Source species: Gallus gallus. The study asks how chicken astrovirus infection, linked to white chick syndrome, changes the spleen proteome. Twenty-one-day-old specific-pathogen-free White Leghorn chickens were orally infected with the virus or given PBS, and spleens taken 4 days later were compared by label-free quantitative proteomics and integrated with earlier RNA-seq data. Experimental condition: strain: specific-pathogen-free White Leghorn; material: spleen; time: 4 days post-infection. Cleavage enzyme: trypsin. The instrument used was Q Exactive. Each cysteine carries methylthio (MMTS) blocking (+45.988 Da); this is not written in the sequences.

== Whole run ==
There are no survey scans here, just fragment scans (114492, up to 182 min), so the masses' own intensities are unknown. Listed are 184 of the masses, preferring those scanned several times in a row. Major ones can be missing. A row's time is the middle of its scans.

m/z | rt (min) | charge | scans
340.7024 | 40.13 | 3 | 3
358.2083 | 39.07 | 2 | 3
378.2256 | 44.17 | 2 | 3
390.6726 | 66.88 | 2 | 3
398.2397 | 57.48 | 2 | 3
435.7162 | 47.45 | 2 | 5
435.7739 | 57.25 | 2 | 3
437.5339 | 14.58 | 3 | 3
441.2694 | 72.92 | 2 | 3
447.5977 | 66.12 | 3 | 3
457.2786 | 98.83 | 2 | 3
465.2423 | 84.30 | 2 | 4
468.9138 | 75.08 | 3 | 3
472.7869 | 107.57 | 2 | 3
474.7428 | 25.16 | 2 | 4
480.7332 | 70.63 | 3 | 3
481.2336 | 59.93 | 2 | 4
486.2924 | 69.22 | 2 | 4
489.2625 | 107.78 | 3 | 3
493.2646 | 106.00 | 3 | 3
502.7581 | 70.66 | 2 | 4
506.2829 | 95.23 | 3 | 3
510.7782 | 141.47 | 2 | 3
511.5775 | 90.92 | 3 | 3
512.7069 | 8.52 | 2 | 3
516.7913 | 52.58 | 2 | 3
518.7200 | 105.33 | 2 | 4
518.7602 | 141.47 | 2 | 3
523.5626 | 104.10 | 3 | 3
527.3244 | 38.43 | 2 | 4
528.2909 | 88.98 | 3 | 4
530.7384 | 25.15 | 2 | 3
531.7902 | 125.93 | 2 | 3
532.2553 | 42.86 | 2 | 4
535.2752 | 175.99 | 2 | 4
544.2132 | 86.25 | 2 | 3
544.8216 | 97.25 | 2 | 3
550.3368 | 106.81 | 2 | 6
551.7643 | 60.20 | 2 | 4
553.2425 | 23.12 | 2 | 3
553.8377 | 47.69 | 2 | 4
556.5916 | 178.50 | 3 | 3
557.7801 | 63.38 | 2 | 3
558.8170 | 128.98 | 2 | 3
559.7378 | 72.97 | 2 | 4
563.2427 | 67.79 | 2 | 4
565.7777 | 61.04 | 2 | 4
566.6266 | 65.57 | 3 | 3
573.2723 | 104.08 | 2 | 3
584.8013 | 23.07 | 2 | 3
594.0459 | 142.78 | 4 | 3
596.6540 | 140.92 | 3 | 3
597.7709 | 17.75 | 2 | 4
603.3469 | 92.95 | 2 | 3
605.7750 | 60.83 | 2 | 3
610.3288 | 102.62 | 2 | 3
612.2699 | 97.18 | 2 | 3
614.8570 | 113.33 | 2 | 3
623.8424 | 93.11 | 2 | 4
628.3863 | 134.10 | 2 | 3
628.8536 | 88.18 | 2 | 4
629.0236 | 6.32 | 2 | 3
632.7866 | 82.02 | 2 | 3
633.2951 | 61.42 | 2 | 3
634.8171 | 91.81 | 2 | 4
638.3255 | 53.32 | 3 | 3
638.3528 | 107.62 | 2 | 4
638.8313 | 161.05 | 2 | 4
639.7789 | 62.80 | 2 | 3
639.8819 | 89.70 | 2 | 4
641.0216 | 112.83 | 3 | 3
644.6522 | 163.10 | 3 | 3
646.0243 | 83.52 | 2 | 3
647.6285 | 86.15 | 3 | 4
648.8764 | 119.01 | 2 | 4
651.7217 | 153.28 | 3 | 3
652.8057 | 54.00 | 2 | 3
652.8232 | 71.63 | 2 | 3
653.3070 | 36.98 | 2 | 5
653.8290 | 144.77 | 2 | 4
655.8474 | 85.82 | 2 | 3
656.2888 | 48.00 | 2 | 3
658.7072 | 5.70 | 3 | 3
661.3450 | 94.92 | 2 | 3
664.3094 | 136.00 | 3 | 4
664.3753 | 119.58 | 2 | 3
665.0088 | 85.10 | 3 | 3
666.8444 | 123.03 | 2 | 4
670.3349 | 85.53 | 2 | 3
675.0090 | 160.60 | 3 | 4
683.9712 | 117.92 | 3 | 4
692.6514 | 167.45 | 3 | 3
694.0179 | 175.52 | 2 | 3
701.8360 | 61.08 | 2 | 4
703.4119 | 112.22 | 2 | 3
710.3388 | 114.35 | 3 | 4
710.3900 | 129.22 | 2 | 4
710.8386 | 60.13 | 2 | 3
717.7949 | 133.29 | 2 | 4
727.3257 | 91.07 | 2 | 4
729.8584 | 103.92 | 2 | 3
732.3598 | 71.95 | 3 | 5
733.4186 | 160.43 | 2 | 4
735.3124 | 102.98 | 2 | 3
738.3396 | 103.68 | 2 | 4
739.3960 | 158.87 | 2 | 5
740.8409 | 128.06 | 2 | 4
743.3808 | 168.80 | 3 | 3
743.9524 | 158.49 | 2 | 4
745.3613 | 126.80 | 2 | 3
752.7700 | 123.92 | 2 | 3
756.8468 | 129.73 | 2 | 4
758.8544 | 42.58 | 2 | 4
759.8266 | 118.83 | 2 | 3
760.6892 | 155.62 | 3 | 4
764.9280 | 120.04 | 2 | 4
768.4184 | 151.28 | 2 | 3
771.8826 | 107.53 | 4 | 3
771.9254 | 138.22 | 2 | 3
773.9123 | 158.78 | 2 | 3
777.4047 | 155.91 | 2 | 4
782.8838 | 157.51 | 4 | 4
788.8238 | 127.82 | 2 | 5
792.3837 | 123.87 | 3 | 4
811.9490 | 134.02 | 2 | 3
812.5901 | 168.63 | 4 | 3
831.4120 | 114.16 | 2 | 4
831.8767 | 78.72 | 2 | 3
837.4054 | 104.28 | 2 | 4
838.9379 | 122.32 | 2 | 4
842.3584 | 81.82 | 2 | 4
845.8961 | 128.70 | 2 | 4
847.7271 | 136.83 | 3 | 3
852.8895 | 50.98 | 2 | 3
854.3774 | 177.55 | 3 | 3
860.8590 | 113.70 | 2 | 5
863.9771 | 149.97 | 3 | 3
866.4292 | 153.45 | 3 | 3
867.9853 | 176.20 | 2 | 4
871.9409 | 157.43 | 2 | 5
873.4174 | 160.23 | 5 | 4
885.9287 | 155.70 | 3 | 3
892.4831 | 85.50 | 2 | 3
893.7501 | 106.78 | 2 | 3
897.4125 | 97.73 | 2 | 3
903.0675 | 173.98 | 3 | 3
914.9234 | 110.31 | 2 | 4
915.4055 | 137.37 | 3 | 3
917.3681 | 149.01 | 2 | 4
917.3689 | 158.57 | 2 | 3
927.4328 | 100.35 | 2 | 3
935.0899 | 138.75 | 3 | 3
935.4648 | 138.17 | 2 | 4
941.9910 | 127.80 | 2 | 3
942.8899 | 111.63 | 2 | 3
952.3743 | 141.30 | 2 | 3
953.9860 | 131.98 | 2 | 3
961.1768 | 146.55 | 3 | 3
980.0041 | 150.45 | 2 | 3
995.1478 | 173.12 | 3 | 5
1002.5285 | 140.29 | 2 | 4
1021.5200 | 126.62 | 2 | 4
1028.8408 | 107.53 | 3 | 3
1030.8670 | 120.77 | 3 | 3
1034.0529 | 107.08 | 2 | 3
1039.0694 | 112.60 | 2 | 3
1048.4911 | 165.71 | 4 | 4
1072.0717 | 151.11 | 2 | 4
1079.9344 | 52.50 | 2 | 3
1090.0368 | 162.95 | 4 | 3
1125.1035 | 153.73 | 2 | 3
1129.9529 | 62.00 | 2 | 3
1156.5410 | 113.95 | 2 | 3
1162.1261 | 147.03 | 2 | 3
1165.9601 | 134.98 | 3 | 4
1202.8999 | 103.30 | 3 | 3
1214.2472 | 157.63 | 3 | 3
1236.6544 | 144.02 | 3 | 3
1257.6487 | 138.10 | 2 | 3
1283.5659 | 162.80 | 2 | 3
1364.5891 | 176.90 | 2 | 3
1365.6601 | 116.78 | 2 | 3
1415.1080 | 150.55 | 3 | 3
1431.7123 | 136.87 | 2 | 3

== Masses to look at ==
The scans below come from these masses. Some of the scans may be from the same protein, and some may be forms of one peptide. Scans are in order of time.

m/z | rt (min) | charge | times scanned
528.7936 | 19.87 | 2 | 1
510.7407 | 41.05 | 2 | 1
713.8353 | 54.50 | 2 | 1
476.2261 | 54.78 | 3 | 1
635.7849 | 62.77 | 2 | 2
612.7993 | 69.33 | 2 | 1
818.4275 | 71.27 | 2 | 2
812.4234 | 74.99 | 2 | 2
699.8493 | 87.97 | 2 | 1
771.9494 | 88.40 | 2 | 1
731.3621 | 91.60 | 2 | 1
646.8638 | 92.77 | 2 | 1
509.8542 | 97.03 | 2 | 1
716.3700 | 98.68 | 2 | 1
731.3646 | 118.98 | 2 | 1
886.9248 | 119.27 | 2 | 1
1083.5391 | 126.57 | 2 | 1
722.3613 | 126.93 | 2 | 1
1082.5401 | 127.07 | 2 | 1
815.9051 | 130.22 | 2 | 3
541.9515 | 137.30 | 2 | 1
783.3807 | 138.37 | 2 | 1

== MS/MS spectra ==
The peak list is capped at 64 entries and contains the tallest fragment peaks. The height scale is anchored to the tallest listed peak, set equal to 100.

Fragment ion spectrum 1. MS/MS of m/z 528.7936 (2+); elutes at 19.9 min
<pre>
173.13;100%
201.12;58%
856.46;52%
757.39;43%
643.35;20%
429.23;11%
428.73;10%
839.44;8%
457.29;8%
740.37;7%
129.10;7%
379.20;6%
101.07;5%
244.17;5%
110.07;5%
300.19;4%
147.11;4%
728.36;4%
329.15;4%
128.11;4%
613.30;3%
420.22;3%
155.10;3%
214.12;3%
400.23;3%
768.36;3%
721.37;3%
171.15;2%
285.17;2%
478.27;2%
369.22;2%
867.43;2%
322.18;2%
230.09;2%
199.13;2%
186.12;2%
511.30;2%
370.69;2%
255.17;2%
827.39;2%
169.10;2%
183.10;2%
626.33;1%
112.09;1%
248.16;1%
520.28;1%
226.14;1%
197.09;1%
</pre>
Best hit: TVVNDAGRPK (confidence 99%)
Protein: Heat shock cognate 71 kDa protein (HSPA8, O73885)
Ions assigned:
<pre>
173.13;100% a2
201.12;58% b2
856.46;52% y8
757.39;43% y7
643.35;20% y6
429.23;11% none
428.73;10% y8^2+
839.44;8% y8-17
457.29;8% y4
740.37;7% y7-17
129.10;7% none
379.20;6% y7^2+
101.07;5% none
244.17;5% y2
110.07;5% none
300.19;4% b3
147.11;4% y1
728.36;4% none
329.15;4% none
128.11;4% none
613.30;3% none
420.22;3% y8-17^2+
155.10;3% none
214.12;3% internal VN
400.23;3% none
768.36;3% none
721.37;3% none
171.15;2% none
285.17;2% internal AGR
478.27;2% y9^2+
369.22;2% none
867.43;2% none
322.18;2% y6^2+
230.09;2% none
199.13;2% none
186.12;2% internal VN-28
511.30;2% y5-17
370.69;2% y7-17^2+
255.17;2% none
827.39;2% none
169.10;2% none
183.10;2% none
626.33;1% y6-17
112.09;1% none
248.16;1% none
520.28;1% precursor-17^2+
226.14;1% none
197.09;1% none
</pre>

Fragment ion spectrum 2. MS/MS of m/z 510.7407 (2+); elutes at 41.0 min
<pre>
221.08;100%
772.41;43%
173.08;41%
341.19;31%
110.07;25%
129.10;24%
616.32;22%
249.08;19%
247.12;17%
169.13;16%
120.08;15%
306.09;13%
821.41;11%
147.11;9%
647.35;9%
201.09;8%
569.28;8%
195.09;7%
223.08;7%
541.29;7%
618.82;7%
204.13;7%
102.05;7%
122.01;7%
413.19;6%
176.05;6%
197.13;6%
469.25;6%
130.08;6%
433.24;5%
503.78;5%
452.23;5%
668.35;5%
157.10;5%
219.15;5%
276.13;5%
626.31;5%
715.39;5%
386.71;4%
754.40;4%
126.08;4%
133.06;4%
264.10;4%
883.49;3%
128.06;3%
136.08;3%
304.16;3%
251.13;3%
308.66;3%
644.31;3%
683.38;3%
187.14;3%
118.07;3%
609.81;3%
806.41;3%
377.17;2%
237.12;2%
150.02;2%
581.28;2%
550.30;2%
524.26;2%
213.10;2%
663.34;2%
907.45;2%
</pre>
Best hit: CVGVFQHGK (confidence 99%)
Protein: Heat shock cognate 71 kDa protein (HSPA8, O73885) (or a close relative)
Ions assigned:
<pre>
221.08;100% a2
772.41;43% y7
173.08;41% none
341.19;31% y3
110.07;25% immonium H
129.10;24% y1-18
616.32;22% y5
249.08;19% none
247.12;17% none
169.13;16% none
120.08;15% immonium F
306.09;13% b3
821.41;11% none
147.11;9% none
647.35;9% none
201.09;8% none
569.28;8% none
195.09;7% internal HG
223.08;7% none
541.29;7% none
618.82;7% none
204.13;7% y2
102.05;7% none
122.01;7% none
413.19;6% internal FQH
176.05;6% none
197.13;6% none
469.25;6% y4
130.08;6% none
433.24;5% none
503.78;5% none
452.23;5% y4-17
668.35;5% none
157.10;5% internal VG
219.15;5% none
276.13;5% internal FQ
626.31;5% none
715.39;5% y6
386.71;4% y7^2+
754.40;4% none
126.08;4% none
133.06;4% none
264.10;4% none
883.49;3% none
128.06;3% none
136.08;3% none
304.16;3% internal GVF
251.13;3% none
308.66;3% y5^2+
644.31;3% none
683.38;3% none
187.14;3% none
118.07;3% none
609.81;3% none
806.41;3% none
377.17;2% none
237.12;2% none
150.02;2% none
581.28;2% none
550.30;2% none
524.26;2% none
213.10;2% none
663.34;2% none
907.45;2% none
</pre>

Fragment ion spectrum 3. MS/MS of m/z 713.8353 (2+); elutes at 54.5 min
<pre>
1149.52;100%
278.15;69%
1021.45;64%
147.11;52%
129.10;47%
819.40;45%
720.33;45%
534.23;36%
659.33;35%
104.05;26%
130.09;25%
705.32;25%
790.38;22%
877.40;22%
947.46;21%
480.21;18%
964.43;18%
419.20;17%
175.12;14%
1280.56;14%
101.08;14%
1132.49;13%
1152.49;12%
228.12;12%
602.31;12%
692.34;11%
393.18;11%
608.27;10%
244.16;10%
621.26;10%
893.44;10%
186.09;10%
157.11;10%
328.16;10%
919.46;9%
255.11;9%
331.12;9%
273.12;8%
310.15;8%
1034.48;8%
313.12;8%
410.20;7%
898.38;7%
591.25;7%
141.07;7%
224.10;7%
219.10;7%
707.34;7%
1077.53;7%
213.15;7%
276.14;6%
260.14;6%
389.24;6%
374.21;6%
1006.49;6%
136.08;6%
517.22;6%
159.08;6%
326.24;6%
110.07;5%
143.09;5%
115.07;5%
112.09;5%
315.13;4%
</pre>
Best hit: RFDDSVVQSDMK (confidence 99%)
Protein: Heat shock cognate 71 kDa protein (HSPA8, O73885)
Ions assigned:
<pre>
1149.52;100% b10
278.15;69% y2
1021.45;64% none
147.11;52% y1
129.10;47% y1-18
819.40;45% b7
720.33;45% b6
534.23;36% b4
659.33;35% none
104.05;26% immonium M
130.09;25% y1-17
705.32;25% precursor-17^2+
790.38;22% none
877.40;22% none
947.46;21% b8
480.21;18% y4
964.43;18% none
419.20;17% b3
175.12;14% none
1280.56;14% b11
101.08;14% none
1132.49;13% b10-17
1152.49;12% none
228.12;12% none
602.31;12% none
692.34;11% a6
393.18;11% y3
608.27;10% y5
244.16;10% none
621.26;10% b5
893.44;10% y8
186.09;10% none
157.11;10% none
328.16;10% none
919.46;9% a8
255.11;9% none
331.12;9% internal QSD
273.12;8% none
310.15;8% none
1034.48;8% b9
313.12;8% none
410.20;7% b7^2+
898.38;7% none
591.25;7% y5-17
141.07;7% none
224.10;7% none
219.10;7% none
707.34;7% y6
1077.53;7% none
213.15;7% none
276.14;6% none
260.14;6% y2-18
389.24;6% none
374.21;6% none
1006.49;6% none
136.08;6% none
517.22;6% none
159.08;6% none
326.24;6% none
110.07;5% none
143.09;5% none
115.07;5% none
112.09;5% immonium R-17
315.13;4% none
</pre>

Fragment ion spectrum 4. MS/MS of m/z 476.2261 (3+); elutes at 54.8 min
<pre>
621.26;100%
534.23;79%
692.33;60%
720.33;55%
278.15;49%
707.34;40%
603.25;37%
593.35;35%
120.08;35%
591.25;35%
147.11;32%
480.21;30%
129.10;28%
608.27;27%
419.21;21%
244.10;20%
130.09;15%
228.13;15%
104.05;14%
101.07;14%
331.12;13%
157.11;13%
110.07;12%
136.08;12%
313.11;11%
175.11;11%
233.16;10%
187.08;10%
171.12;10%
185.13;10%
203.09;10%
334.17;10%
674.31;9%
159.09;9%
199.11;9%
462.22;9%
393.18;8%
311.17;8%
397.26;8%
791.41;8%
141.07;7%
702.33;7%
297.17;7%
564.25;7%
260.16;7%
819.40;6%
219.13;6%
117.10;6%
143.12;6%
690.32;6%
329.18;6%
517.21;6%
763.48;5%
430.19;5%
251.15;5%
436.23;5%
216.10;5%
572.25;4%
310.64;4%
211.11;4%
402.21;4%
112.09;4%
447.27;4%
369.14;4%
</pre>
The same neutral mass as scan 3, at another charge and at about the same time. The peaks in common include that scan's b6, b7, y1, y2, y3, y4, y5 and y6.
Best hit: RFDDSVVQSDMK (confidence 99%)
Protein: Heat shock cognate 71 kDa protein (HSPA8, O73885)
Ions assigned:
<pre>
621.26;100% b5
534.23;79% b4
692.33;60% a6
720.33;55% b6
278.15;49% y2
707.34;40% y6
603.25;37% b5-18
593.35;35% none
120.08;35% immonium F
591.25;35% y5-17
147.11;32% y1
480.21;30% y4
129.10;28% none
608.27;27% y5
419.21;21% none
244.10;20% none
130.09;15% y1-17
228.13;15% internal VQ
104.05;14% immonium M
101.07;14% none
331.12;13% internal QSD
157.11;13% none
110.07;12% none
136.08;12% none
313.11;11% internal QSD-18
175.11;11% none
233.16;10% none
187.08;10% none
171.12;10% none
185.13;10% none
203.09;10% none
334.17;10% none
674.31;9% none
159.09;9% none
199.11;9% none
462.22;9% none
393.18;8% y3
311.17;8% none
397.26;8% none
791.41;8% a7
141.07;7% none
702.33;7% b6-18
297.17;7% none
564.25;7% none
260.16;7% none
819.40;6% b7
219.13;6% none
117.10;6% none
143.12;6% none
690.32;6% none
329.18;6% none
517.21;6% b4-17
763.48;5% none
430.19;5% internal VQSD
251.15;5% none
436.23;5% none
216.10;5% internal QS
572.25;4% none
310.64;4% none
211.11;4% none
402.21;4% none
112.09;4% immonium R-17
447.27;4% none
369.14;4% none
</pre>

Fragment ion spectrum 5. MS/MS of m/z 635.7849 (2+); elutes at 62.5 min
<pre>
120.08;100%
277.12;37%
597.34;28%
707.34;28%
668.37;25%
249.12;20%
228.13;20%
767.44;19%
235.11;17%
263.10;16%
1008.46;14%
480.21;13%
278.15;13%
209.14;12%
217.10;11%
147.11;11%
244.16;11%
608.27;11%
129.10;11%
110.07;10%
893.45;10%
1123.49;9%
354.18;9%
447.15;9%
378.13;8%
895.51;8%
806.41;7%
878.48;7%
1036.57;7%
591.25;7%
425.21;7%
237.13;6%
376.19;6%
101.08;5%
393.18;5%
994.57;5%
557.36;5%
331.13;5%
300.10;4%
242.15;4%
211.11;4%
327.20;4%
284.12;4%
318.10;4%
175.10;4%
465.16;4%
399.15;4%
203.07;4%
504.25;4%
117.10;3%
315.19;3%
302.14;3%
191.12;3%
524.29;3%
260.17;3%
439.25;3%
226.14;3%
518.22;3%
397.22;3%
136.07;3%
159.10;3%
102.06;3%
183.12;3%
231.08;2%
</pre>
Compared with scan 3, this peptide measures about 156.10 Da lighter. The peaks in common include that scan's y1, y2, y3, y4, y5, y6 and y8. Moved by the same mass: that scan's b3 to 263.10 (b2 here), b4 to 378.13 (b3 here), b5 to 465.16 (b4 here).
Best hit: FDDSVVQSDMK (confidence 99%)
Protein: Heat shock cognate 71 kDa protein (HSPA8, O73885)
Ions assigned:
<pre>
120.08;100% immonium F
277.12;37% none
597.34;28% none
707.34;28% y6
668.37;25% none
249.12;20% none
228.13;20% internal VQ
767.44;19% none
235.11;17% a2
263.10;16% b2
1008.46;14% y9
480.21;13% y4
278.15;13% y2
209.14;12% none
217.10;11% none
147.11;11% y1
244.16;11% none
608.27;11% y5
129.10;11% none
110.07;10% none
893.45;10% y8
1123.49;9% y10
354.18;9% y6^2+
447.15;9% b4-18
378.13;8% b3
895.51;8% none
806.41;7% y7
878.48;7% none
1036.57;7% none
591.25;7% y5-17
425.21;7% none
237.13;6% none
376.19;6% none
101.08;5% none
393.18;5% y3
994.57;5% none
557.36;5% none
331.13;5% internal QSD
300.10;4% none
242.15;4% none
211.11;4% none
327.20;4% internal VVQ
284.12;4% internal DSV-18
318.10;4% none
175.10;4% none
465.16;4% b4
399.15;4% none
203.07;4% none
504.25;4% none
117.10;3% none
315.19;3% none
302.14;3% internal DSV
191.12;3% none
524.29;3% none
260.17;3% none
439.25;3% none
226.14;3% none
518.22;3% none
397.22;3% none
136.07;3% none
159.10;3% none
102.06;3% none
183.12;3% none
231.08;2% none
</pre>

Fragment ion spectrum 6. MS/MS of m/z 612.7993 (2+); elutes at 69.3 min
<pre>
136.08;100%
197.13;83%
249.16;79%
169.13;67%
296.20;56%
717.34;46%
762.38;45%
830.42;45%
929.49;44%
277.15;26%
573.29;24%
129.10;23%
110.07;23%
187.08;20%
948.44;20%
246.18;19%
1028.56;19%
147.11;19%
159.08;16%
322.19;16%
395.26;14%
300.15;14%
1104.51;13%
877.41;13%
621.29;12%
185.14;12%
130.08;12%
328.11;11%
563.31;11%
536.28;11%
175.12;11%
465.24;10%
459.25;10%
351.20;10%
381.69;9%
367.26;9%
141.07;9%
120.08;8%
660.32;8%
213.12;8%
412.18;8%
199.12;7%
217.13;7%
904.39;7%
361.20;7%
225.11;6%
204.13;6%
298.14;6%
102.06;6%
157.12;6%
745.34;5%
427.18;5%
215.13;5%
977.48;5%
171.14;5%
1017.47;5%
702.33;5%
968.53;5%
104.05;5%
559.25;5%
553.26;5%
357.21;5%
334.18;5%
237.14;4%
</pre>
Best hit: YLADPEANFGK (confidence 99%)
Protein: Chromosome 6 open reading frame 58 (C6orf58, A0A8V0XDY7)
Ions assigned:
<pre>
136.08;100% immonium Y
197.13;83% none
249.16;79% a2
169.13;67% none
296.20;56% none
717.34;46% none
762.38;45% y7
830.42;45% none
929.49;44% none
277.15;26% b2
573.29;24% none
129.10;23% none
110.07;23% none
187.08;20% none
948.44;20% y9
246.18;19% none
1028.56;19% none
147.11;19% none
159.08;16% none
322.19;16% none
395.26;14% none
300.15;14% internal LAD
1104.51;13% none
877.41;13% y8
621.29;12% none
185.14;12% none
130.08;12% none
328.11;11% none
563.31;11% none
536.28;11% y5
175.12;11% none
465.24;10% y4
459.25;10% none
351.20;10% y3
381.69;9% y7^2+
367.26;9% none
141.07;9% none
120.08;8% immonium F
660.32;8% none
213.12;8% none
412.18;8% internal PEAN
199.12;7% none
217.13;7% none
904.39;7% none
361.20;7% none
225.11;6% none
204.13;6% y2
298.14;6% internal PEA
102.06;6% immonium E
157.12;6% none
745.34;5% none
427.18;5% none
215.13;5% none
977.48;5% none
171.14;5% none
1017.47;5% none
702.33;5% none
968.53;5% none
104.05;5% none
559.25;5% internal PEANF
553.26;5% none
357.21;5% none
334.18;5% y3-17
237.14;4% none
</pre>

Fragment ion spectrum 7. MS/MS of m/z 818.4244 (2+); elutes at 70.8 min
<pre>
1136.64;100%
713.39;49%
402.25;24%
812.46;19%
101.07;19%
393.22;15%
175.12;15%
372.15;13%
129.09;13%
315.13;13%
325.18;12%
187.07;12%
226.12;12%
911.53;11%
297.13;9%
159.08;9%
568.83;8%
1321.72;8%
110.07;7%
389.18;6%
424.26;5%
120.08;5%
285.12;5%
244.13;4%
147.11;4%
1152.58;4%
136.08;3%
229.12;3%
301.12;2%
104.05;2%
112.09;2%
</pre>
Best hit: DAQGQPQVVPVDGGLR (confidence 99%)
Protein: Tenascin X B (TNXB, A5HUM6)
Ions assigned:
<pre>
1136.64;100% y11
713.39;49% y7
402.25;24% y4
812.46;19% y8
101.07;19% immonium Q
393.22;15% none
175.12;15% y1
372.15;13% b4
129.09;13% none
315.13;13% b3
325.18;12% none
187.07;12% b2
226.12;12% internal QP
911.53;11% y9
297.13;9% none
159.08;9% a2
568.83;8% y11^2+
1321.72;8% y13
110.07;7% none
389.18;6% none
424.26;5% internal PQVV
120.08;5% none
285.12;5% none
244.13;4% none
147.11;4% none
1152.58;4% none
136.08;3% none
229.12;3% none
301.12;2% none
104.05;2% none
112.09;2% immonium R-17
</pre>

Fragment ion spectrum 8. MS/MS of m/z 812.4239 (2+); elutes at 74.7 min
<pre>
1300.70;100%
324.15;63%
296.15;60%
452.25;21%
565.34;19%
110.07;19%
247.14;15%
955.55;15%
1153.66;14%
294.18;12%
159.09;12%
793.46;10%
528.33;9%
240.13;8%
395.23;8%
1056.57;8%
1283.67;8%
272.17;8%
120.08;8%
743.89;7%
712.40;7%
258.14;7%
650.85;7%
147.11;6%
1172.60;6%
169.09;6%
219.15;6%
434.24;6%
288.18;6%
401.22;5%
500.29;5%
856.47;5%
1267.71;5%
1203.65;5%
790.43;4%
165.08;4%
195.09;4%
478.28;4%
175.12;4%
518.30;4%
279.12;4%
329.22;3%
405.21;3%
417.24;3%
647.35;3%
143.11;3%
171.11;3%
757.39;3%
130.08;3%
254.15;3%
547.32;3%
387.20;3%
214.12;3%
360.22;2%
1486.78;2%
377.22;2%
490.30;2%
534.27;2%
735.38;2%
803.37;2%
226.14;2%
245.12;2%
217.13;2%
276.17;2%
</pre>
Against scan 1, this peptide measures about 567.26 Da heavier. The peaks in common include scan 1's y1, y7 and y8.
Best hit: HWPFTVVNDAGRPK (confidence 99%)
Protein: Heat shock cognate 71 kDa protein (HSPA8, O73885)
Ions assigned:
<pre>
1300.70;100% y12
324.15;63% b2
296.15;60% a2
452.25;21% none
565.34;19% none
110.07;19% immonium H
247.14;15% none
955.55;15% none
1153.66;14% none
294.18;12% none
159.09;12% immonium W
793.46;10% none
528.33;9% y5
240.13;8% none
395.23;8% none
1056.57;8% y10
1283.67;8% y12-17
272.17;8% none
120.08;8% immonium F
743.89;7% y13^2+
712.40;7% none
258.14;7% none
650.85;7% y12^2+
147.11;6% y1
1172.60;6% none
169.09;6% none
219.15;6% none
434.24;6% none
288.18;6% none
401.22;5% none
500.29;5% none
856.47;5% y8
1267.71;5% none
1203.65;5% y11
790.43;4% none
165.08;4% none
195.09;4% none
478.28;4% none
175.12;4% none
518.30;4% none
279.12;4% none
329.22;3% none
405.21;3% none
417.24;3% none
647.35;3% none
143.11;3% none
171.11;3% none
757.39;3% y7
130.08;3% none
254.15;3% none
547.32;3% none
387.20;3% none
214.12;3% internal VN
360.22;2% none
1486.78;2% y13
377.22;2% none
490.30;2% none
534.27;2% none
735.38;2% y13-17^2+
803.37;2% none
226.14;2% none
245.12;2% none
217.13;2% none
276.17;2% none
</pre>

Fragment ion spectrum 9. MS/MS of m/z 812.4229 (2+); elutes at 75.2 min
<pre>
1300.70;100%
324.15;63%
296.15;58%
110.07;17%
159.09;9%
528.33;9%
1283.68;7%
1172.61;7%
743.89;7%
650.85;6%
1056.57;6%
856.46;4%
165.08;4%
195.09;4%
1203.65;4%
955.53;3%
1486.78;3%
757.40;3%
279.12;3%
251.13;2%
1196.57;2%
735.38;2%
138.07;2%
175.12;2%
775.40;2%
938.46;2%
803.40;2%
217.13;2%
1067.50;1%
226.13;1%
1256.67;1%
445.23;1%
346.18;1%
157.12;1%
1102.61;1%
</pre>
The same precursor as scan 8. The peaks in common include that scan's y5, y7, y8, y11, y12, y12^2+, y13 and y13^2+.
Best hit: HWPFTVVNDAGRPK (confidence 99%)
Protein: Heat shock cognate 71 kDa protein (HSPA8, O73885)
Ions assigned:
<pre>
1300.70;100% y12
324.15;63% b2
296.15;58% a2
110.07;17% immonium H
159.09;9% immonium W
528.33;9% y5
1283.68;7% y12-17
1172.61;7% none
743.89;7% y13^2+
650.85;6% y12^2+
1056.57;6% none
856.46;4% y8
165.08;4% none
195.09;4% none
1203.65;4% y11
955.53;3% y9
1486.78;3% y13
757.40;3% y7
279.12;3% none
251.13;2% none
1196.57;2% none
735.38;2% y13-17^2+
138.07;2% none
175.12;2% none
775.40;2% none
938.46;2% none
803.40;2% none
217.13;2% none
1067.50;1% none
226.13;1% none
1256.67;1% none
445.23;1% none
346.18;1% internal PFT
157.12;1% none
1102.61;1% none
</pre>

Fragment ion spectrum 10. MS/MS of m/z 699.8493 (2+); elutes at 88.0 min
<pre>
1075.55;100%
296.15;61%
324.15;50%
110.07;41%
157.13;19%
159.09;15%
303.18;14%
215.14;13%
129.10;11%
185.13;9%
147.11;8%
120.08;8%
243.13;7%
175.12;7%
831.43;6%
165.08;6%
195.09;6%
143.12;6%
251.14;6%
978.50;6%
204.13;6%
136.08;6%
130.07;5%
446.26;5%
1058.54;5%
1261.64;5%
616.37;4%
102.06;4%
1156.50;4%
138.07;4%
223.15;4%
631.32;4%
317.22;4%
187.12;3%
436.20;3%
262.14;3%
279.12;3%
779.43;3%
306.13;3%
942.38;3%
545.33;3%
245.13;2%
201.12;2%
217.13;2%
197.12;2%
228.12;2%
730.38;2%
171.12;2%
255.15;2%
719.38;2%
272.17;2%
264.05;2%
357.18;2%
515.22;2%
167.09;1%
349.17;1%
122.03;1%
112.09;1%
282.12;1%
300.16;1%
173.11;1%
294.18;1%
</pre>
Against scan 9, this peptide measures about 225.15 Da lighter. The peaks in common include scan 9's b2. Shifted by that mass: scan 9's y5 to 303.18 (y3 here), y8 to 631.32 (y6 here), y9 to 730.38 (y7 here), y11 to 978.50 (y9 here), y12 to 1075.55 (y10 here).
Best hit: HWPFTVVNDAGR (confidence 99%)
Protein: Heat shock cognate 71 kDa protein (HSPA8, O73885)
Ions assigned:
<pre>
1075.55;100% y10
296.15;61% a2
324.15;50% b2
110.07;41% immonium H
157.13;19% none
159.09;15% immonium W
303.18;14% y3
215.14;13% none
129.10;11% none
185.13;9% none
147.11;8% none
120.08;8% immonium F
243.13;7% none
175.12;7% y1
831.43;6% y8
165.08;6% none
195.09;6% none
143.12;6% none
251.14;6% none
978.50;6% y9
204.13;6% none
136.08;6% none
130.07;5% none
446.26;5% none
1058.54;5% y10-17
1261.64;5% y11
616.37;4% none
102.06;4% none
1156.50;4% none
138.07;4% none
223.15;4% none
631.32;4% y6
317.22;4% none
187.12;3% none
436.20;3% none
262.14;3% none
279.12;3% none
779.43;3% none
306.13;3% b2-18
942.38;3% none
545.33;3% none
245.13;2% internal PF
201.12;2% internal TV
217.13;2% internal PF-28
197.12;2% none
228.12;2% none
730.38;2% y7
171.12;2% none
255.15;2% none
719.38;2% none
272.17;2% none
264.05;2% none
357.18;2% y7-17^2+
515.22;2% y5-17
167.09;1% none
349.17;1% none
122.03;1% none
112.09;1% immonium R-17
282.12;1% none
300.16;1% none
173.11;1% none
294.18;1% none
</pre>

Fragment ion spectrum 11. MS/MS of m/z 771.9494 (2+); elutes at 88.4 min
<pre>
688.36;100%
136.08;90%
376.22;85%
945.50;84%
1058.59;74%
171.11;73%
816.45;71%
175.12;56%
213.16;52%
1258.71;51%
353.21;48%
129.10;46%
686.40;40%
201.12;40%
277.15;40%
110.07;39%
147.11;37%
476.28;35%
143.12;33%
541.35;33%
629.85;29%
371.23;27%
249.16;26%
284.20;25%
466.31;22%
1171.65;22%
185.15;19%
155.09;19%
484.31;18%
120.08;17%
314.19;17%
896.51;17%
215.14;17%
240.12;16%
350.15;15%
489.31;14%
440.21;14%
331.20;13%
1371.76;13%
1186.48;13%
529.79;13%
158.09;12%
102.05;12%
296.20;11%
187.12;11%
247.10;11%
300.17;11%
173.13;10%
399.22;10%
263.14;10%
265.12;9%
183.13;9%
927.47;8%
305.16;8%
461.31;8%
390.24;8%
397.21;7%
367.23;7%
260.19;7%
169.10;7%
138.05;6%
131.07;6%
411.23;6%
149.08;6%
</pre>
Best hit: AVLSLLEKPDTTVR via the M+1 peak (confidence 99%)
Protein: DNA mismatch repair protein (MSH2, A0A8V0Z2L4)
Ions assigned:
<pre>
688.36;100% y6
136.08;90% none
376.22;85% none
945.50;84% y8
1058.59;74% y9
171.11;73% b2
816.45;71% y7
175.12;56% y1
213.16;52% internal VL
1258.71;51% y11
353.21;48% b4-18
129.10;46% none
686.40;40% y12^2+
201.12;40% internal LS
277.15;40% none
110.07;39% none
147.11;37% none
476.28;35% y4
143.12;33% a2
541.35;33% none
629.85;29% y11^2+
371.23;27% b4
249.16;26% none
284.20;25% b3
466.31;22% b5-18
1171.65;22% none
185.15;19% none
155.09;19% none
484.31;18% b5
120.08;17% none
314.19;17% none
896.51;17% none
215.14;17% none
240.12;16% none
350.15;15% none
489.31;14% none
440.21;14% none
331.20;13% none
1371.76;13% none
1186.48;13% none
529.79;13% y9^2+
158.09;12% y1-17
102.05;12% none
296.20;11% none
187.12;11% none
247.10;11% none
300.17;11% none
173.13;10% internal LS-28
399.22;10% none
263.14;10% none
265.12;9% none
183.13;9% none
927.47;8% none
305.16;8% none
461.31;8% none
390.24;8% none
397.21;7% none
367.23;7% none
260.19;7% none
169.10;7% none
138.05;6% none
131.07;6% none
411.23;6% none
149.08;6% none
</pre>

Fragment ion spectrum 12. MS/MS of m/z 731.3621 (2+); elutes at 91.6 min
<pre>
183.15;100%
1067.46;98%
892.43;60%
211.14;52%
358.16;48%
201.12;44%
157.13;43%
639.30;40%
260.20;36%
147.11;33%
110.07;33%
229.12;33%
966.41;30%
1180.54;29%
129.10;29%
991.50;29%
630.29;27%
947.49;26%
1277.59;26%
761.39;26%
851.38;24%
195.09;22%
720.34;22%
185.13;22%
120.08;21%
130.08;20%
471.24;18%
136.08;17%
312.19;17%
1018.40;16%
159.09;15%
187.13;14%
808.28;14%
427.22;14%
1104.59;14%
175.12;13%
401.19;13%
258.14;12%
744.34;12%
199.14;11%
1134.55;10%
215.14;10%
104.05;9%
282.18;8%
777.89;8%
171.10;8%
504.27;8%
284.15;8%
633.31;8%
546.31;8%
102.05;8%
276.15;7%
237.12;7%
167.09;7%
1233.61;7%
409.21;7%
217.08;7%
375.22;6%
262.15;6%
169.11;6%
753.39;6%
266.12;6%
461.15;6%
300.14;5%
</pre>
Best hit: ALPLTDMSEEDIK (confidence 99%)
Protein: DNA mismatch repair protein (MSH2, A0A8V0Z2L4)
Ions assigned:
<pre>
183.15;100% none
1067.46;98% y9
892.43;60% none
211.14;52% none
358.16;48% none
201.12;44% none
157.13;43% a2
639.30;40% y11^2+
260.20;36% y2
147.11;33% y1
110.07;33% none
229.12;33% none
966.41;30% y8
1180.54;29% y10
129.10;29% none
991.50;29% none
630.29;27% y11-18^2+
947.49;26% none
1277.59;26% y11
761.39;26% none
851.38;24% y7
195.09;22% none
720.34;22% y6
185.13;22% none
120.08;21% none
130.08;20% none
471.24;18% none
136.08;17% none
312.19;17% none
1018.40;16% none
159.09;15% none
187.13;14% none
808.28;14% none
427.22;14% internal PLTD
1104.59;14% none
175.12;13% none
401.19;13% none
258.14;12% none
744.34;12% none
199.14;11% none
1134.55;10% none
215.14;10% none
104.05;9% immonium M
282.18;8% b3
777.89;8% none
171.10;8% none
504.27;8% y4
284.15;8% none
633.31;8% y5
546.31;8% none
102.05;8% immonium E
276.15;7% none
237.12;7% none
167.09;7% none
1233.61;7% none
409.21;7% none
217.08;7% none
375.22;6% y3
262.15;6% none
169.11;6% none
753.39;6% none
266.12;6% none
461.15;6% internal SEED
300.14;5% none
</pre>
Probable second peptide in the scan: DIELVMSQANVSR (2+, m/z 731.37): b2 229.12, b3 358.16, b4 471.24, y7 761.39, y8 892.43, y9 991.50, y10 1104.59

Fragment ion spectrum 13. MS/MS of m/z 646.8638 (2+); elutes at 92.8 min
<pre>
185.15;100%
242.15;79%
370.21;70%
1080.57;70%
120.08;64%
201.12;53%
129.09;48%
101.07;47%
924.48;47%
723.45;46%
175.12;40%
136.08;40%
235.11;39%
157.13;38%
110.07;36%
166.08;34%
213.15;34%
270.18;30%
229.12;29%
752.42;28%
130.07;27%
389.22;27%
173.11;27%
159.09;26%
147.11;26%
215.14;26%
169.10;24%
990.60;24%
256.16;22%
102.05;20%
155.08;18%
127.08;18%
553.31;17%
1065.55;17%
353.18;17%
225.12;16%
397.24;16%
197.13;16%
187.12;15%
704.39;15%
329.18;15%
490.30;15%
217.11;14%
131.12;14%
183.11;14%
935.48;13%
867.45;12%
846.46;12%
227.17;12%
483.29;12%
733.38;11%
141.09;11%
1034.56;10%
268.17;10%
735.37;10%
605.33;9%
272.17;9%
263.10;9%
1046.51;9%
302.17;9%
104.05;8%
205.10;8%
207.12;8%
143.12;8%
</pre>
Best hit: VIGVGYVDTTLR (confidence 99%)
Protein: DNA mismatch repair protein (MSH2, A0A8V0Z2L4)
Ions assigned:
<pre>
185.15;100% none
242.15;79% none
370.21;70% none
1080.57;70% y10
120.08;64% none
201.12;53% none
129.09;48% none
101.07;47% none
924.48;47% y8
723.45;46% none
175.12;40% y1
136.08;40% immonium Y
235.11;39% none
157.13;38% none
110.07;36% none
166.08;34% none
213.15;34% none
270.18;30% b3
229.12;29% none
752.42;28% none
130.07;27% none
389.22;27% none
173.11;27% none
159.09;26% none
147.11;26% none
215.14;26% none
169.10;24% none
990.60;24% none
256.16;22% none
102.05;20% none
155.08;18% none
127.08;18% none
553.31;17% none
1065.55;17% none
353.18;17% none
225.12;16% none
397.24;16% none
197.13;16% none
187.12;15% none
704.39;15% y6
329.18;15% none
490.30;15% y4
217.11;14% none
131.12;14% none
183.11;14% none
935.48;13% none
867.45;12% y7
846.46;12% none
227.17;12% none
483.29;12% none
733.38;11% none
141.09;11% none
1034.56;10% none
268.17;10% none
735.37;10% none
605.33;9% y5
272.17;9% none
263.10;9% none
1046.51;9% none
302.17;9% none
104.05;8% none
205.10;8% none
207.12;8% none
143.12;8% none
</pre>

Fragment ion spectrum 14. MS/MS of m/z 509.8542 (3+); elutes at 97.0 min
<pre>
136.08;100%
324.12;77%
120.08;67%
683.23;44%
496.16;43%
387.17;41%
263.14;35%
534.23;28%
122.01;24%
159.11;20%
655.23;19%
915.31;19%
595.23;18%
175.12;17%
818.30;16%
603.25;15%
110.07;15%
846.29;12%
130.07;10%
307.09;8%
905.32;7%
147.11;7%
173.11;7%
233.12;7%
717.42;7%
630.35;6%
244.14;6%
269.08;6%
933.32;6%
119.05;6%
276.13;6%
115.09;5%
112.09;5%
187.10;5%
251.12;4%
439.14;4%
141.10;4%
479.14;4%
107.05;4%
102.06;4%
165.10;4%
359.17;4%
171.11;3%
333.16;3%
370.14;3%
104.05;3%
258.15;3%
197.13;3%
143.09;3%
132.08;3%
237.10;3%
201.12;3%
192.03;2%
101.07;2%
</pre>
Best hit: RDDFCYSVGDCR (confidence 99%)
Protein: Chromosome 6 open reading frame 58 (C6orf58, A0A8V0XDY7)
Ions assigned:
<pre>
136.08;100% immonium Y
324.12;77% y2
120.08;67% immonium F
683.23;44% b5
496.16;43% y4
387.17;41% b3
263.14;35% none
534.23;28% b4
122.01;24% none
159.11;20% none
655.23;19% a5
915.31;19% b7-18
595.23;18% y5
175.12;17% y1
818.30;16% a6
603.25;15% none
110.07;15% none
846.29;12% b6
130.07;10% none
307.09;8% y2-17
905.32;7% none
147.11;7% none
173.11;7% none
233.12;7% none
717.42;7% none
630.35;6% none
244.14;6% none
269.08;6% none
933.32;6% b7
119.05;6% none
276.13;6% none
115.09;5% none
112.09;5% immonium R-17
187.10;5% none
251.12;4% none
439.14;4% y3
141.10;4% none
479.14;4% y4-17
107.05;4% none
102.06;4% none
165.10;4% none
359.17;4% a3
171.11;3% none
333.16;3% none
370.14;3% none
104.05;3% none
258.15;3% none
197.13;3% none
143.09;3% none
132.08;3% none
237.10;3% none
201.12;3% none
192.03;2% none
101.07;2% none
</pre>

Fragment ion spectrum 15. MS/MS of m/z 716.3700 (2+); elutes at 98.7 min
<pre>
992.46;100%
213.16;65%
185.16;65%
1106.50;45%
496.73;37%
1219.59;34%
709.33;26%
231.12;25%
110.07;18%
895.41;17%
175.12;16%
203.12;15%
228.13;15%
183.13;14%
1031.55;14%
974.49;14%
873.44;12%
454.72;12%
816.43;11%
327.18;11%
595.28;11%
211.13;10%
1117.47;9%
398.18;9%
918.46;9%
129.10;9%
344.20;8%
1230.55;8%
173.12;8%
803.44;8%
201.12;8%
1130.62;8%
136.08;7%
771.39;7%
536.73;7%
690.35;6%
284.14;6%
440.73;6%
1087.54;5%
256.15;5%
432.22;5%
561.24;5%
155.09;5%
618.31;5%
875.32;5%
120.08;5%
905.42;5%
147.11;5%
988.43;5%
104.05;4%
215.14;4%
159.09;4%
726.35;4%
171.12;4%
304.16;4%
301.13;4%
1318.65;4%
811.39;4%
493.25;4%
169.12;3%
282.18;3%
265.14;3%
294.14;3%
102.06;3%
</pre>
Best hit: IVINPWNYQER (confidence 99%)
Protein: Chromosome 6 open reading frame 58 (C6orf58, A0A8V0XDY7)
Ions assigned:
<pre>
992.46;100% y7
213.16;65% b2
185.16;65% a2
1106.50;45% y8
496.73;37% y7^2+
1219.59;34% y9
709.33;26% y5
231.12;25% none
110.07;18% none
895.41;17% y6
175.12;16% y1
203.12;15% none
228.13;15% internal IN
183.13;14% none
1031.55;14% none
974.49;14% none
873.44;12% none
454.72;12% none
816.43;11% none
327.18;11% none
595.28;11% y4
211.13;10% none
1117.47;9% none
398.18;9% internal NPW
918.46;9% none
129.10;9% none
344.20;8% none
1230.55;8% none
173.12;8% none
803.44;8% none
201.12;8% none
1130.62;8% none
136.08;7% immonium Y
771.39;7% none
536.73;7% none
690.35;6% none
284.14;6% internal PW
440.73;6% none
1087.54;5% none
256.15;5% internal PW-28
432.22;5% y3
561.24;5% internal PWNY
155.09;5% none
618.31;5% none
875.32;5% none
120.08;5% none
905.42;5% none
147.11;5% none
988.43;5% none
104.05;4% none
215.14;4% none
159.09;4% none
726.35;4% none
171.12;4% none
304.16;4% y2
301.13;4% internal WN
1318.65;4% y10
811.39;4% none
493.25;4% none
169.12;3% none
282.18;3% none
265.14;3% none
294.14;3% none
102.06;3% immonium E
</pre>

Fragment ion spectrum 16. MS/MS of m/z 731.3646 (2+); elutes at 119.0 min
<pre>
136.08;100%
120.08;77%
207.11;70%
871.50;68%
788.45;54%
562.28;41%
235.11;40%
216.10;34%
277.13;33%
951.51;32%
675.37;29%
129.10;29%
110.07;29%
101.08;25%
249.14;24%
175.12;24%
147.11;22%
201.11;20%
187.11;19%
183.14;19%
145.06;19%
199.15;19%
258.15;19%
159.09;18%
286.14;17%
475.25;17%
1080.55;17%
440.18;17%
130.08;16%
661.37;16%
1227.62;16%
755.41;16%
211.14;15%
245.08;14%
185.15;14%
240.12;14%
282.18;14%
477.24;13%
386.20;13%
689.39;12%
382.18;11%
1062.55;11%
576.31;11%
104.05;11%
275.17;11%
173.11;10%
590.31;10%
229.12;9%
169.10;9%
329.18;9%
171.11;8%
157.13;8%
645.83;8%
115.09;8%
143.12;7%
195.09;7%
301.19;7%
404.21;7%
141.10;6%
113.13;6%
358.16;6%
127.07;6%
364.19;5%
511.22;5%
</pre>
Best hit: AYFEYLLSAEQK (confidence 99%)
Protein: Chromosome 6 open reading frame 58 (C6orf58, A0A8V0XDY7)
Ions assigned:
<pre>
136.08;100% immonium Y
120.08;77% immonium F
207.11;70% a2
871.50;68% none
788.45;54% y7
562.28;41% y5
235.11;40% b2
216.10;34% none
277.13;33% none
951.51;32% y8
675.37;29% y6
129.10;29% none
110.07;29% none
101.08;25% none
249.14;24% none
175.12;24% none
147.11;22% y1
201.11;20% none
187.11;19% none
183.14;19% none
145.06;19% none
199.15;19% none
258.15;19% y2-17
159.09;18% none
286.14;17% none
475.25;17% y4
1080.55;17% y9
440.18;17% internal YFE
130.08;16% none
661.37;16% none
1227.62;16% y10
755.41;16% none
211.14;15% none
245.08;14% none
185.15;14% none
240.12;14% none
282.18;14% none
477.24;13% none
386.20;13% y3-18
689.39;12% none
382.18;11% b3
1062.55;11% y9-18
576.31;11% none
104.05;11% none
275.17;11% y2
173.11;10% none
590.31;10% none
229.12;9% none
169.10;9% none
329.18;9% y6-18^2+
171.11;8% none
157.13;8% none
645.83;8% none
115.09;8% none
143.12;7% none
195.09;7% none
301.19;7% none
404.21;7% y3
141.10;6% none
113.13;6% none
358.16;6% none
127.07;6% none
364.19;5% none
511.22;5% b4
</pre>

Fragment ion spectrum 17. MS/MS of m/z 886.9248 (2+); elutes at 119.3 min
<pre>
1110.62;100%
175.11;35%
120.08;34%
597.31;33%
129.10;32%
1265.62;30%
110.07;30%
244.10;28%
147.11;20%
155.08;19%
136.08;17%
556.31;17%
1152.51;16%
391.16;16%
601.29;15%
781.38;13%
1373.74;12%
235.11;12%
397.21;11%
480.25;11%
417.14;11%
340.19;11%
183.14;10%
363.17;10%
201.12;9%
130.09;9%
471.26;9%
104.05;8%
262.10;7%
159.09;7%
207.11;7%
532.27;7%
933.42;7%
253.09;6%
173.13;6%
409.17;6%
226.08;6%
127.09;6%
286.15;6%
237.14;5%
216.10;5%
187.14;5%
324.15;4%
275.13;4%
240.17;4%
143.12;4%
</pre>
Best hit: SSSFVLDDALHHMWK (confidence 90%)
Protein: Chromosome 6 open reading frame 58 (C6orf58, A0A8V0XDY7)
Ions assigned:
<pre>
1110.62;100% none
175.11;35% none
120.08;34% immonium F
597.31;33% none
129.10;32% none
1265.62;30% y10
110.07;30% immonium H
244.10;28% none
147.11;20% y1
155.08;19% none
136.08;17% none
556.31;17% none
1152.51;16% y9
391.16;16% b4-18
601.29;15% y4
781.38;13% none
1373.74;12% none
235.11;12% none
397.21;11% none
480.25;11% none
417.14;11% none
340.19;11% none
183.14;10% none
363.17;10% none
201.12;9% none
130.09;9% none
471.26;9% none
104.05;8% immonium M
262.10;7% b3
159.09;7% immonium W
207.11;7% none
532.27;7% none
933.42;7% none
253.09;6% none
173.13;6% none
409.17;6% b4
226.08;6% none
127.09;6% none
286.15;6% none
237.14;5% none
216.10;5% none
187.14;5% none
324.15;4% none
275.13;4% none
240.17;4% none
143.12;4% none
</pre>

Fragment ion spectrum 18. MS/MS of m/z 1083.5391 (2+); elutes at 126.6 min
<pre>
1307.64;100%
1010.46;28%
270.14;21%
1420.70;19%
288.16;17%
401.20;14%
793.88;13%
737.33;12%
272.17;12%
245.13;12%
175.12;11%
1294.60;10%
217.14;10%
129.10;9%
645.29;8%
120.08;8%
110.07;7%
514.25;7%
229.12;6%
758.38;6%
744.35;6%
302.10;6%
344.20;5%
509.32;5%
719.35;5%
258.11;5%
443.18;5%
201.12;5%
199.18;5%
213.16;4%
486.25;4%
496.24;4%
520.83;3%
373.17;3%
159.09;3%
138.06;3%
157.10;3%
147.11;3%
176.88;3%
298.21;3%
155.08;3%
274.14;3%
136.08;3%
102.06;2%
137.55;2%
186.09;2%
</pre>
Best hit: MLVEGDVLPSISGFSSQQNR via the M+2 peak (confidence 90%)
Protein: Chromosome 6 open reading frame 58 (C6orf58, A0A8V0XDY7)
Ions assigned:
<pre>
1307.64;100% y12
1010.46;28% y9
270.14;21% internal SIS-18
1420.70;19% y13
288.16;17% internal SIS
401.20;14% none
793.88;13% none
737.33;12% none
272.17;12% none
245.13;12% b2
175.12;11% y1
1294.60;10% none
217.14;10% a2
129.10;9% none
645.29;8% b6
120.08;8% immonium F
110.07;7% none
514.25;7% none
229.12;6% internal VE
758.38;6% none
744.35;6% b7
302.10;6% internal EGD
344.20;5% b3
509.32;5% none
719.35;5% y6
258.11;5% none
443.18;5% none
201.12;5% internal SI
199.18;5% none
213.16;4% internal LV
486.25;4% none
496.24;4% none
520.83;3% none
373.17;3% none
159.09;3% none
138.06;3% none
157.10;3% none
147.11;3% none
176.88;3% none
298.21;3% none
155.08;3% none
274.14;3% none
136.08;3% none
102.06;2% immonium E
137.55;2% none
186.09;2% none
</pre>

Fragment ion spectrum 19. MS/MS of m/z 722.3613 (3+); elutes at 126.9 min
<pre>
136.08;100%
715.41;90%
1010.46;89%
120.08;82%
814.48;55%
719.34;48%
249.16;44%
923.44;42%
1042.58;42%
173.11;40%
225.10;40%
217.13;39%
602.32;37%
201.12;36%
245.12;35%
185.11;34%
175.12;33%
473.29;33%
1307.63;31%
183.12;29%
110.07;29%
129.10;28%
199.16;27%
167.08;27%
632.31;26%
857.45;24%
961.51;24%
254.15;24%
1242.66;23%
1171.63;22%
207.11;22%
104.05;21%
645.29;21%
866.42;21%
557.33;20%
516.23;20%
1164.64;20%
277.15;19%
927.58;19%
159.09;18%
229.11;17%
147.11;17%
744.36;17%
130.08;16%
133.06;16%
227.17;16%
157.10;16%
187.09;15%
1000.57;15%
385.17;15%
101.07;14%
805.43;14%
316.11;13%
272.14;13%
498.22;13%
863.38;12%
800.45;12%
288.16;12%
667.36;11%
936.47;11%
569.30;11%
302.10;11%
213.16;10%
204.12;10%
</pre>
Best hit: MLVEGDVLPSISGFSSQQNR via the M+1 peak (confidence 90%)
Protein: Chromosome 6 open reading frame 58 (C6orf58, A0A8V0XDY7)
Ions assigned:
<pre>
136.08;100% none
715.41;90% none
1010.46;89% y9
120.08;82% immonium F
814.48;55% none
719.34;48% y6
249.16;44% none
923.44;42% y8
1042.58;42% none
173.11;40% none
225.10;40% none
217.13;39% none
602.32;37% none
201.12;36% none
245.12;35% none
185.11;34% none
175.12;33% y1
473.29;33% none
1307.63;31% y12
183.12;29% none
110.07;29% none
129.10;28% none
199.16;27% none
167.08;27% none
632.31;26% y5
857.45;24% b8
961.51;24% none
254.15;24% none
1242.66;23% none
1171.63;22% none
207.11;22% none
104.05;21% immonium M
645.29;21% b6
866.42;21% y7
557.33;20% none
516.23;20% none
1164.64;20% none
277.15;19% none
927.58;19% none
159.09;18% none
229.11;17% none
147.11;17% none
744.36;17% b7
130.08;16% none
133.06;16% none
227.17;16% none
157.10;16% none
187.09;15% none
1000.57;15% none
385.17;15% none
101.07;14% immonium Q
805.43;14% none
316.11;13% none
272.14;13% y2-17
498.22;13% none
863.38;12% none
800.45;12% none
288.16;12% none
667.36;11% none
936.47;11% b9-18
569.30;11% none
302.10;11% internal EGD
213.16;10% none
204.12;10% none
</pre>

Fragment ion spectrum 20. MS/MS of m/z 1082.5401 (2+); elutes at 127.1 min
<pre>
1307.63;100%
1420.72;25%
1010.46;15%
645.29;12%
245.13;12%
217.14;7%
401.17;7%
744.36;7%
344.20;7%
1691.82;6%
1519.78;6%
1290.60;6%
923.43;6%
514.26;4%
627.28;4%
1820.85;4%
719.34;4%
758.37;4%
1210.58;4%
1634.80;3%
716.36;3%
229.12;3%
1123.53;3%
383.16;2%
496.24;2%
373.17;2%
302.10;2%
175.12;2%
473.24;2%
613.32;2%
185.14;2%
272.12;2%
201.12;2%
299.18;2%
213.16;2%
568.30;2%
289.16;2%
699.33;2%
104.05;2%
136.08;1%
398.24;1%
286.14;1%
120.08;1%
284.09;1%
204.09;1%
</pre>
Best hit: MLVEGDVLPSISGFSSQQNR (confidence 99%)
Protein: Chromosome 6 open reading frame 58 (C6orf58, A0A8V0XDY7)
Ions assigned:
<pre>
1307.63;100% y12
1420.72;25% y13
1010.46;15% y9
645.29;12% b6
245.13;12% b2
217.14;7% a2
401.17;7% internal VEGD
744.36;7% b7
344.20;7% b3
1691.82;6% y16
1519.78;6% y14
1290.60;6% y12-17
923.43;6% y8
514.26;4% none
627.28;4% b6-18
1820.85;4% y17
719.34;4% y6
758.37;4% none
1210.58;4% y11
1634.80;3% y15
716.36;3% a7
229.12;3% internal VE
1123.53;3% y10
383.16;2% none
496.24;2% none
373.17;2% none
302.10;2% internal EGD
175.12;2% y1
473.24;2% b4
613.32;2% none
185.14;2% none
272.12;2% internal GDV
201.12;2% internal SI
299.18;2% none
213.16;2% internal LV
568.30;2% none
289.16;2% y2
699.33;2% none
104.05;2% immonium M
136.08;1% none
398.24;1% none
286.14;1% internal VEG
120.08;1% immonium F
284.09;1% internal EGD-18
204.09;1% none
</pre>

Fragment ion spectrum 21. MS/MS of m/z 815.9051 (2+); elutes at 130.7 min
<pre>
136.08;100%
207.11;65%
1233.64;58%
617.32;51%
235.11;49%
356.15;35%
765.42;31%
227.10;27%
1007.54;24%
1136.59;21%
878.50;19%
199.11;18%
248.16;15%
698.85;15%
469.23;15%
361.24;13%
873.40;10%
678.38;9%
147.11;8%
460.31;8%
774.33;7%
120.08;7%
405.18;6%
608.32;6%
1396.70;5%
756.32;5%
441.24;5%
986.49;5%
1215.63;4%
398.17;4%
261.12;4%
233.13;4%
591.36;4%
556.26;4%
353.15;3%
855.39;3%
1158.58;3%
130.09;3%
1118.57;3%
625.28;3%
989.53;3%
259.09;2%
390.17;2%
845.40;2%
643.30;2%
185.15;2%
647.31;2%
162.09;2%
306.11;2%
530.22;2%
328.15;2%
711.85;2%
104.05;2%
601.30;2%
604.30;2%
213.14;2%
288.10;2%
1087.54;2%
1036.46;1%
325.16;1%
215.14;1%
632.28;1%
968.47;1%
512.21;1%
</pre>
Best hit: SFYPEEISSMVLTK (confidence 99%)
Protein: Heat shock cognate 71 kDa protein (HSPA8, O73885)
Ions assigned:
<pre>
136.08;100% immonium Y
207.11;65% a2
1233.64;58% y11
617.32;51% y11^2+
235.11;49% b2
356.15;35% internal PEE
765.42;31% y7
227.10;27% internal PE
1007.54;24% y9
1136.59;21% y10
878.50;19% y8
199.11;18% internal PE-28
248.16;15% y2
698.85;15% y12^2+
469.23;15% internal PEEI
361.24;13% y3
873.40;10% none
678.38;9% y6
147.11;8% y1
460.31;8% y4
774.33;7% none
120.08;7% immonium F
405.18;6% internal SSMV
608.32;6% y11-18^2+
1396.70;5% y12
756.32;5% none
441.24;5% none
986.49;5% none
1215.63;4% y11-18
398.17;4% b3
261.12;4% internal YP
233.13;4% internal YP-28
591.36;4% y5
556.26;4% internal PEEIS
353.15;3% none
855.39;3% none
1158.58;3% none
130.09;3% y1-17
1118.57;3% y10-18
625.28;3% none
989.53;3% y9-18
259.09;2% internal EE
390.17;2% internal YPE
845.40;2% none
643.30;2% none
185.15;2% none
647.31;2% none
162.09;2% none
306.11;2% internal SSM
530.22;2% none
328.15;2% none
711.85;2% none
104.05;2% immonium M
601.30;2% none
604.30;2% none
213.14;2% none
288.10;2% internal SSM-18
1087.54;2% none
1036.46;1% none
325.16;1% none
215.14;1% internal LT
632.28;1% none
968.47;1% none
512.21;1% none
</pre>

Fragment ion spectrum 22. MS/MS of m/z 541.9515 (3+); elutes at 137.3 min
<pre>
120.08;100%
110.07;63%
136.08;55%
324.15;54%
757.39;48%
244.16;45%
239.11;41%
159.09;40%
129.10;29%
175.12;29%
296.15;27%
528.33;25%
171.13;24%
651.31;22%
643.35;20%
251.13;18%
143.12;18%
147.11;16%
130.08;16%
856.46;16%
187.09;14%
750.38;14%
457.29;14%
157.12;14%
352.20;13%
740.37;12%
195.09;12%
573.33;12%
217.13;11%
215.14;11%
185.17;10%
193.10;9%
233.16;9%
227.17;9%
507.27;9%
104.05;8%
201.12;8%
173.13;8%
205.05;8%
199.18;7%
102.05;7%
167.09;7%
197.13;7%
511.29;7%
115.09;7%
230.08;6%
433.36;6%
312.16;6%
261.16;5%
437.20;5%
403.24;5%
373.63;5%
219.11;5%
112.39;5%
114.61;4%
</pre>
The same neutral mass as scan 8, at another charge, but 63 min later. The peaks in common include scan 8's b2, y1, y5, y7 and y8.
Best hit: HWPFTVVNDAGRPK (confidence 99%)
Protein: Heat shock cognate 71 kDa protein (HSPA8, O73885)
Ions assigned:
<pre>
120.08;100% immonium F
110.07;63% immonium H
136.08;55% none
324.15;54% b2
757.39;48% y7
244.16;45% y2
239.11;41% none
159.09;40% immonium W
129.10;29% y1-18
175.12;29% none
296.15;27% a2
528.33;25% y5
171.13;24% none
651.31;22% b5-18
643.35;20% y6
251.13;18% none
143.12;18% none
147.11;16% y1
130.08;16% none
856.46;16% y8
187.09;14% none
750.38;14% b6-18
457.29;14% y4
157.12;14% none
352.20;13% none
740.37;12% y7-17
195.09;12% none
573.33;12% none
217.13;11% none
215.14;11% none
185.17;10% none
193.10;9% none
233.16;9% none
227.17;9% none
507.27;9% none
104.05;8% none
201.12;8% internal TV
173.13;8% internal TV-28
205.05;8% none
199.18;7% none
102.05;7% none
167.09;7% none
197.13;7% none
511.29;7% y5-17
115.09;7% none
230.08;6% internal ND
433.36;6% none
312.16;6% none
261.16;5% none
437.20;5% none
403.24;5% none
373.63;5% none
219.11;5% none
112.39;5% none
114.61;4% none
</pre>

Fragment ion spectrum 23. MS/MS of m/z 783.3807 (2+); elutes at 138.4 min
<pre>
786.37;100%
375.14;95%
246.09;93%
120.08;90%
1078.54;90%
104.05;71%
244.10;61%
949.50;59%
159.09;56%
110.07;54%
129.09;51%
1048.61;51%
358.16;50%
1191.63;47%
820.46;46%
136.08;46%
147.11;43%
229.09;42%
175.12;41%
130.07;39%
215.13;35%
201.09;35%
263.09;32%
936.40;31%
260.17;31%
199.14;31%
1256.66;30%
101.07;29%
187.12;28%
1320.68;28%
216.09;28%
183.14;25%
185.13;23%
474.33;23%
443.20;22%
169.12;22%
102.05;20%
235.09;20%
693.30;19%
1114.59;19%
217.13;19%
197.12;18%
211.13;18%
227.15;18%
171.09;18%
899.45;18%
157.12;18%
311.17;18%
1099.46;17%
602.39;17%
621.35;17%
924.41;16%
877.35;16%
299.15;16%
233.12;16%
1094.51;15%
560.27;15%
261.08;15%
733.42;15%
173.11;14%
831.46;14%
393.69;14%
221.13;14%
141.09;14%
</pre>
Best hit: MNELEESMQTLLK (confidence 99%)
Protein: DNA mismatch repair protein (MSH2, A0A8V0Z2L4)
Ions assigned:
<pre>
786.37;100% none
375.14;95% b3
246.09;93% b2
120.08;90% none
1078.54;90% y9
104.05;71% immonium M
244.10;61% none
949.50;59% y8
159.09;56% none
110.07;54% none
129.09;51% none
1048.61;51% none
358.16;50% none
1191.63;47% y10
820.46;46% y7
136.08;46% none
147.11;43% y1
229.09;42% none
175.12;41% none
130.07;39% none
215.13;35% none
201.09;35% none
263.09;32% none
936.40;31% none
260.17;31% none
199.14;31% none
1256.66;30% none
101.07;29% immonium Q
187.12;28% none
1320.68;28% y11
216.09;28% none
183.14;25% none
185.13;23% none
474.33;23% y4
443.20;22% none
169.12;22% none
102.05;20% immonium E
235.09;20% none
693.30;19% none
1114.59;19% none
217.13;19% none
197.12;18% none
211.13;18% none
227.15;18% none
171.09;18% none
899.45;18% none
157.12;18% none
311.17;18% none
1099.46;17% none
602.39;17% y5
621.35;17% none
924.41;16% none
877.35;16% none
299.15;16% none
233.12;16% none
1094.51;15% none
560.27;15% none
261.08;15% none
733.42;15% y6
173.11;14% none
831.46;14% none
393.69;14% none
221.13;14% none
141.09;14% none
</pre>

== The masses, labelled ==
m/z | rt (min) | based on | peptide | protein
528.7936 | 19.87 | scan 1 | TVVNDAGRPK | HSPA8
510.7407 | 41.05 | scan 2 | CVGVFQHGK | HSPA8 (or a close relative)
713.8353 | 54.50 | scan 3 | RFDDSVVQSDMK | HSPA8
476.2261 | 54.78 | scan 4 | RFDDSVVQSDMK | HSPA8
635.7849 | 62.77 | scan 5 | FDDSVVQSDMK | HSPA8
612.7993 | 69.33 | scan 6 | YLADPEANFGK | C6orf58
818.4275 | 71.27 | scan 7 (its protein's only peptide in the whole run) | DAQGQPQVVPVDGGLR | TNXB (rests on one peptide)
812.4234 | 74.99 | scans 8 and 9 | HWPFTVVNDAGRPK | HSPA8
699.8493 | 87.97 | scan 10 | HWPFTVVNDAGR | HSPA8
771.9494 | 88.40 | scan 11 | AVLSLLEKPDTTVR via the M+1 peak | MSH2
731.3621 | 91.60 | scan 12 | ALPLTDMSEEDIK | MSH2
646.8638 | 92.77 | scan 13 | VIGVGYVDTTLR | MSH2
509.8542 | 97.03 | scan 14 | RDDFCYSVGDCR | C6orf58
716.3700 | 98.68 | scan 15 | IVINPWNYQER | C6orf58
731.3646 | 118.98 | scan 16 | AYFEYLLSAEQK | C6orf58
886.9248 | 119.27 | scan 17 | SSSFVLDDALHHMWK | C6orf58
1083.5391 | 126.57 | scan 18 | MLVEGDVLPSISGFSSQQNR via the M+2 peak | C6orf58
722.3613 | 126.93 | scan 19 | MLVEGDVLPSISGFSSQQNR via the M+1 peak | C6orf58
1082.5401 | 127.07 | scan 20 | MLVEGDVLPSISGFSSQQNR | C6orf58
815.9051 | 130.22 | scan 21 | SFYPEEISSMVLTK | HSPA8
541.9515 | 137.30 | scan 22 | HWPFTVVNDAGRPK | HSPA8
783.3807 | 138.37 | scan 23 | MNELEESMQTLLK | MSH2

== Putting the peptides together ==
- Scans 1, 2, 3, 4, 5, 8, 9, 10, 21 and 22: 7 peptides of Heat shock cognate 71 kDa protein (HSPA8, O73885). These scans cover residues 17-25, 77-102 and 113-126 of its 646 residues. 1 of the peptides could also come from a close relative.
- Scans 6, 14, 15, 16, 17, 18, 19 and 20: 6 peptides of Chromosome 6 open reading frame 58 (C6orf58, A0A8V0XDY7). These scans cover residues 133-143, 245-256, 268-279, 286-300, 319-329 and 361-380 of its 437 residues.
- Scans 11, 12, 13 and 23: 4 peptides of DNA mismatch repair protein (MSH2, A0A8V0Z2L4). These scans cover residues 30-43, 155-166, 480-492 and 887-899 of its 928 residues.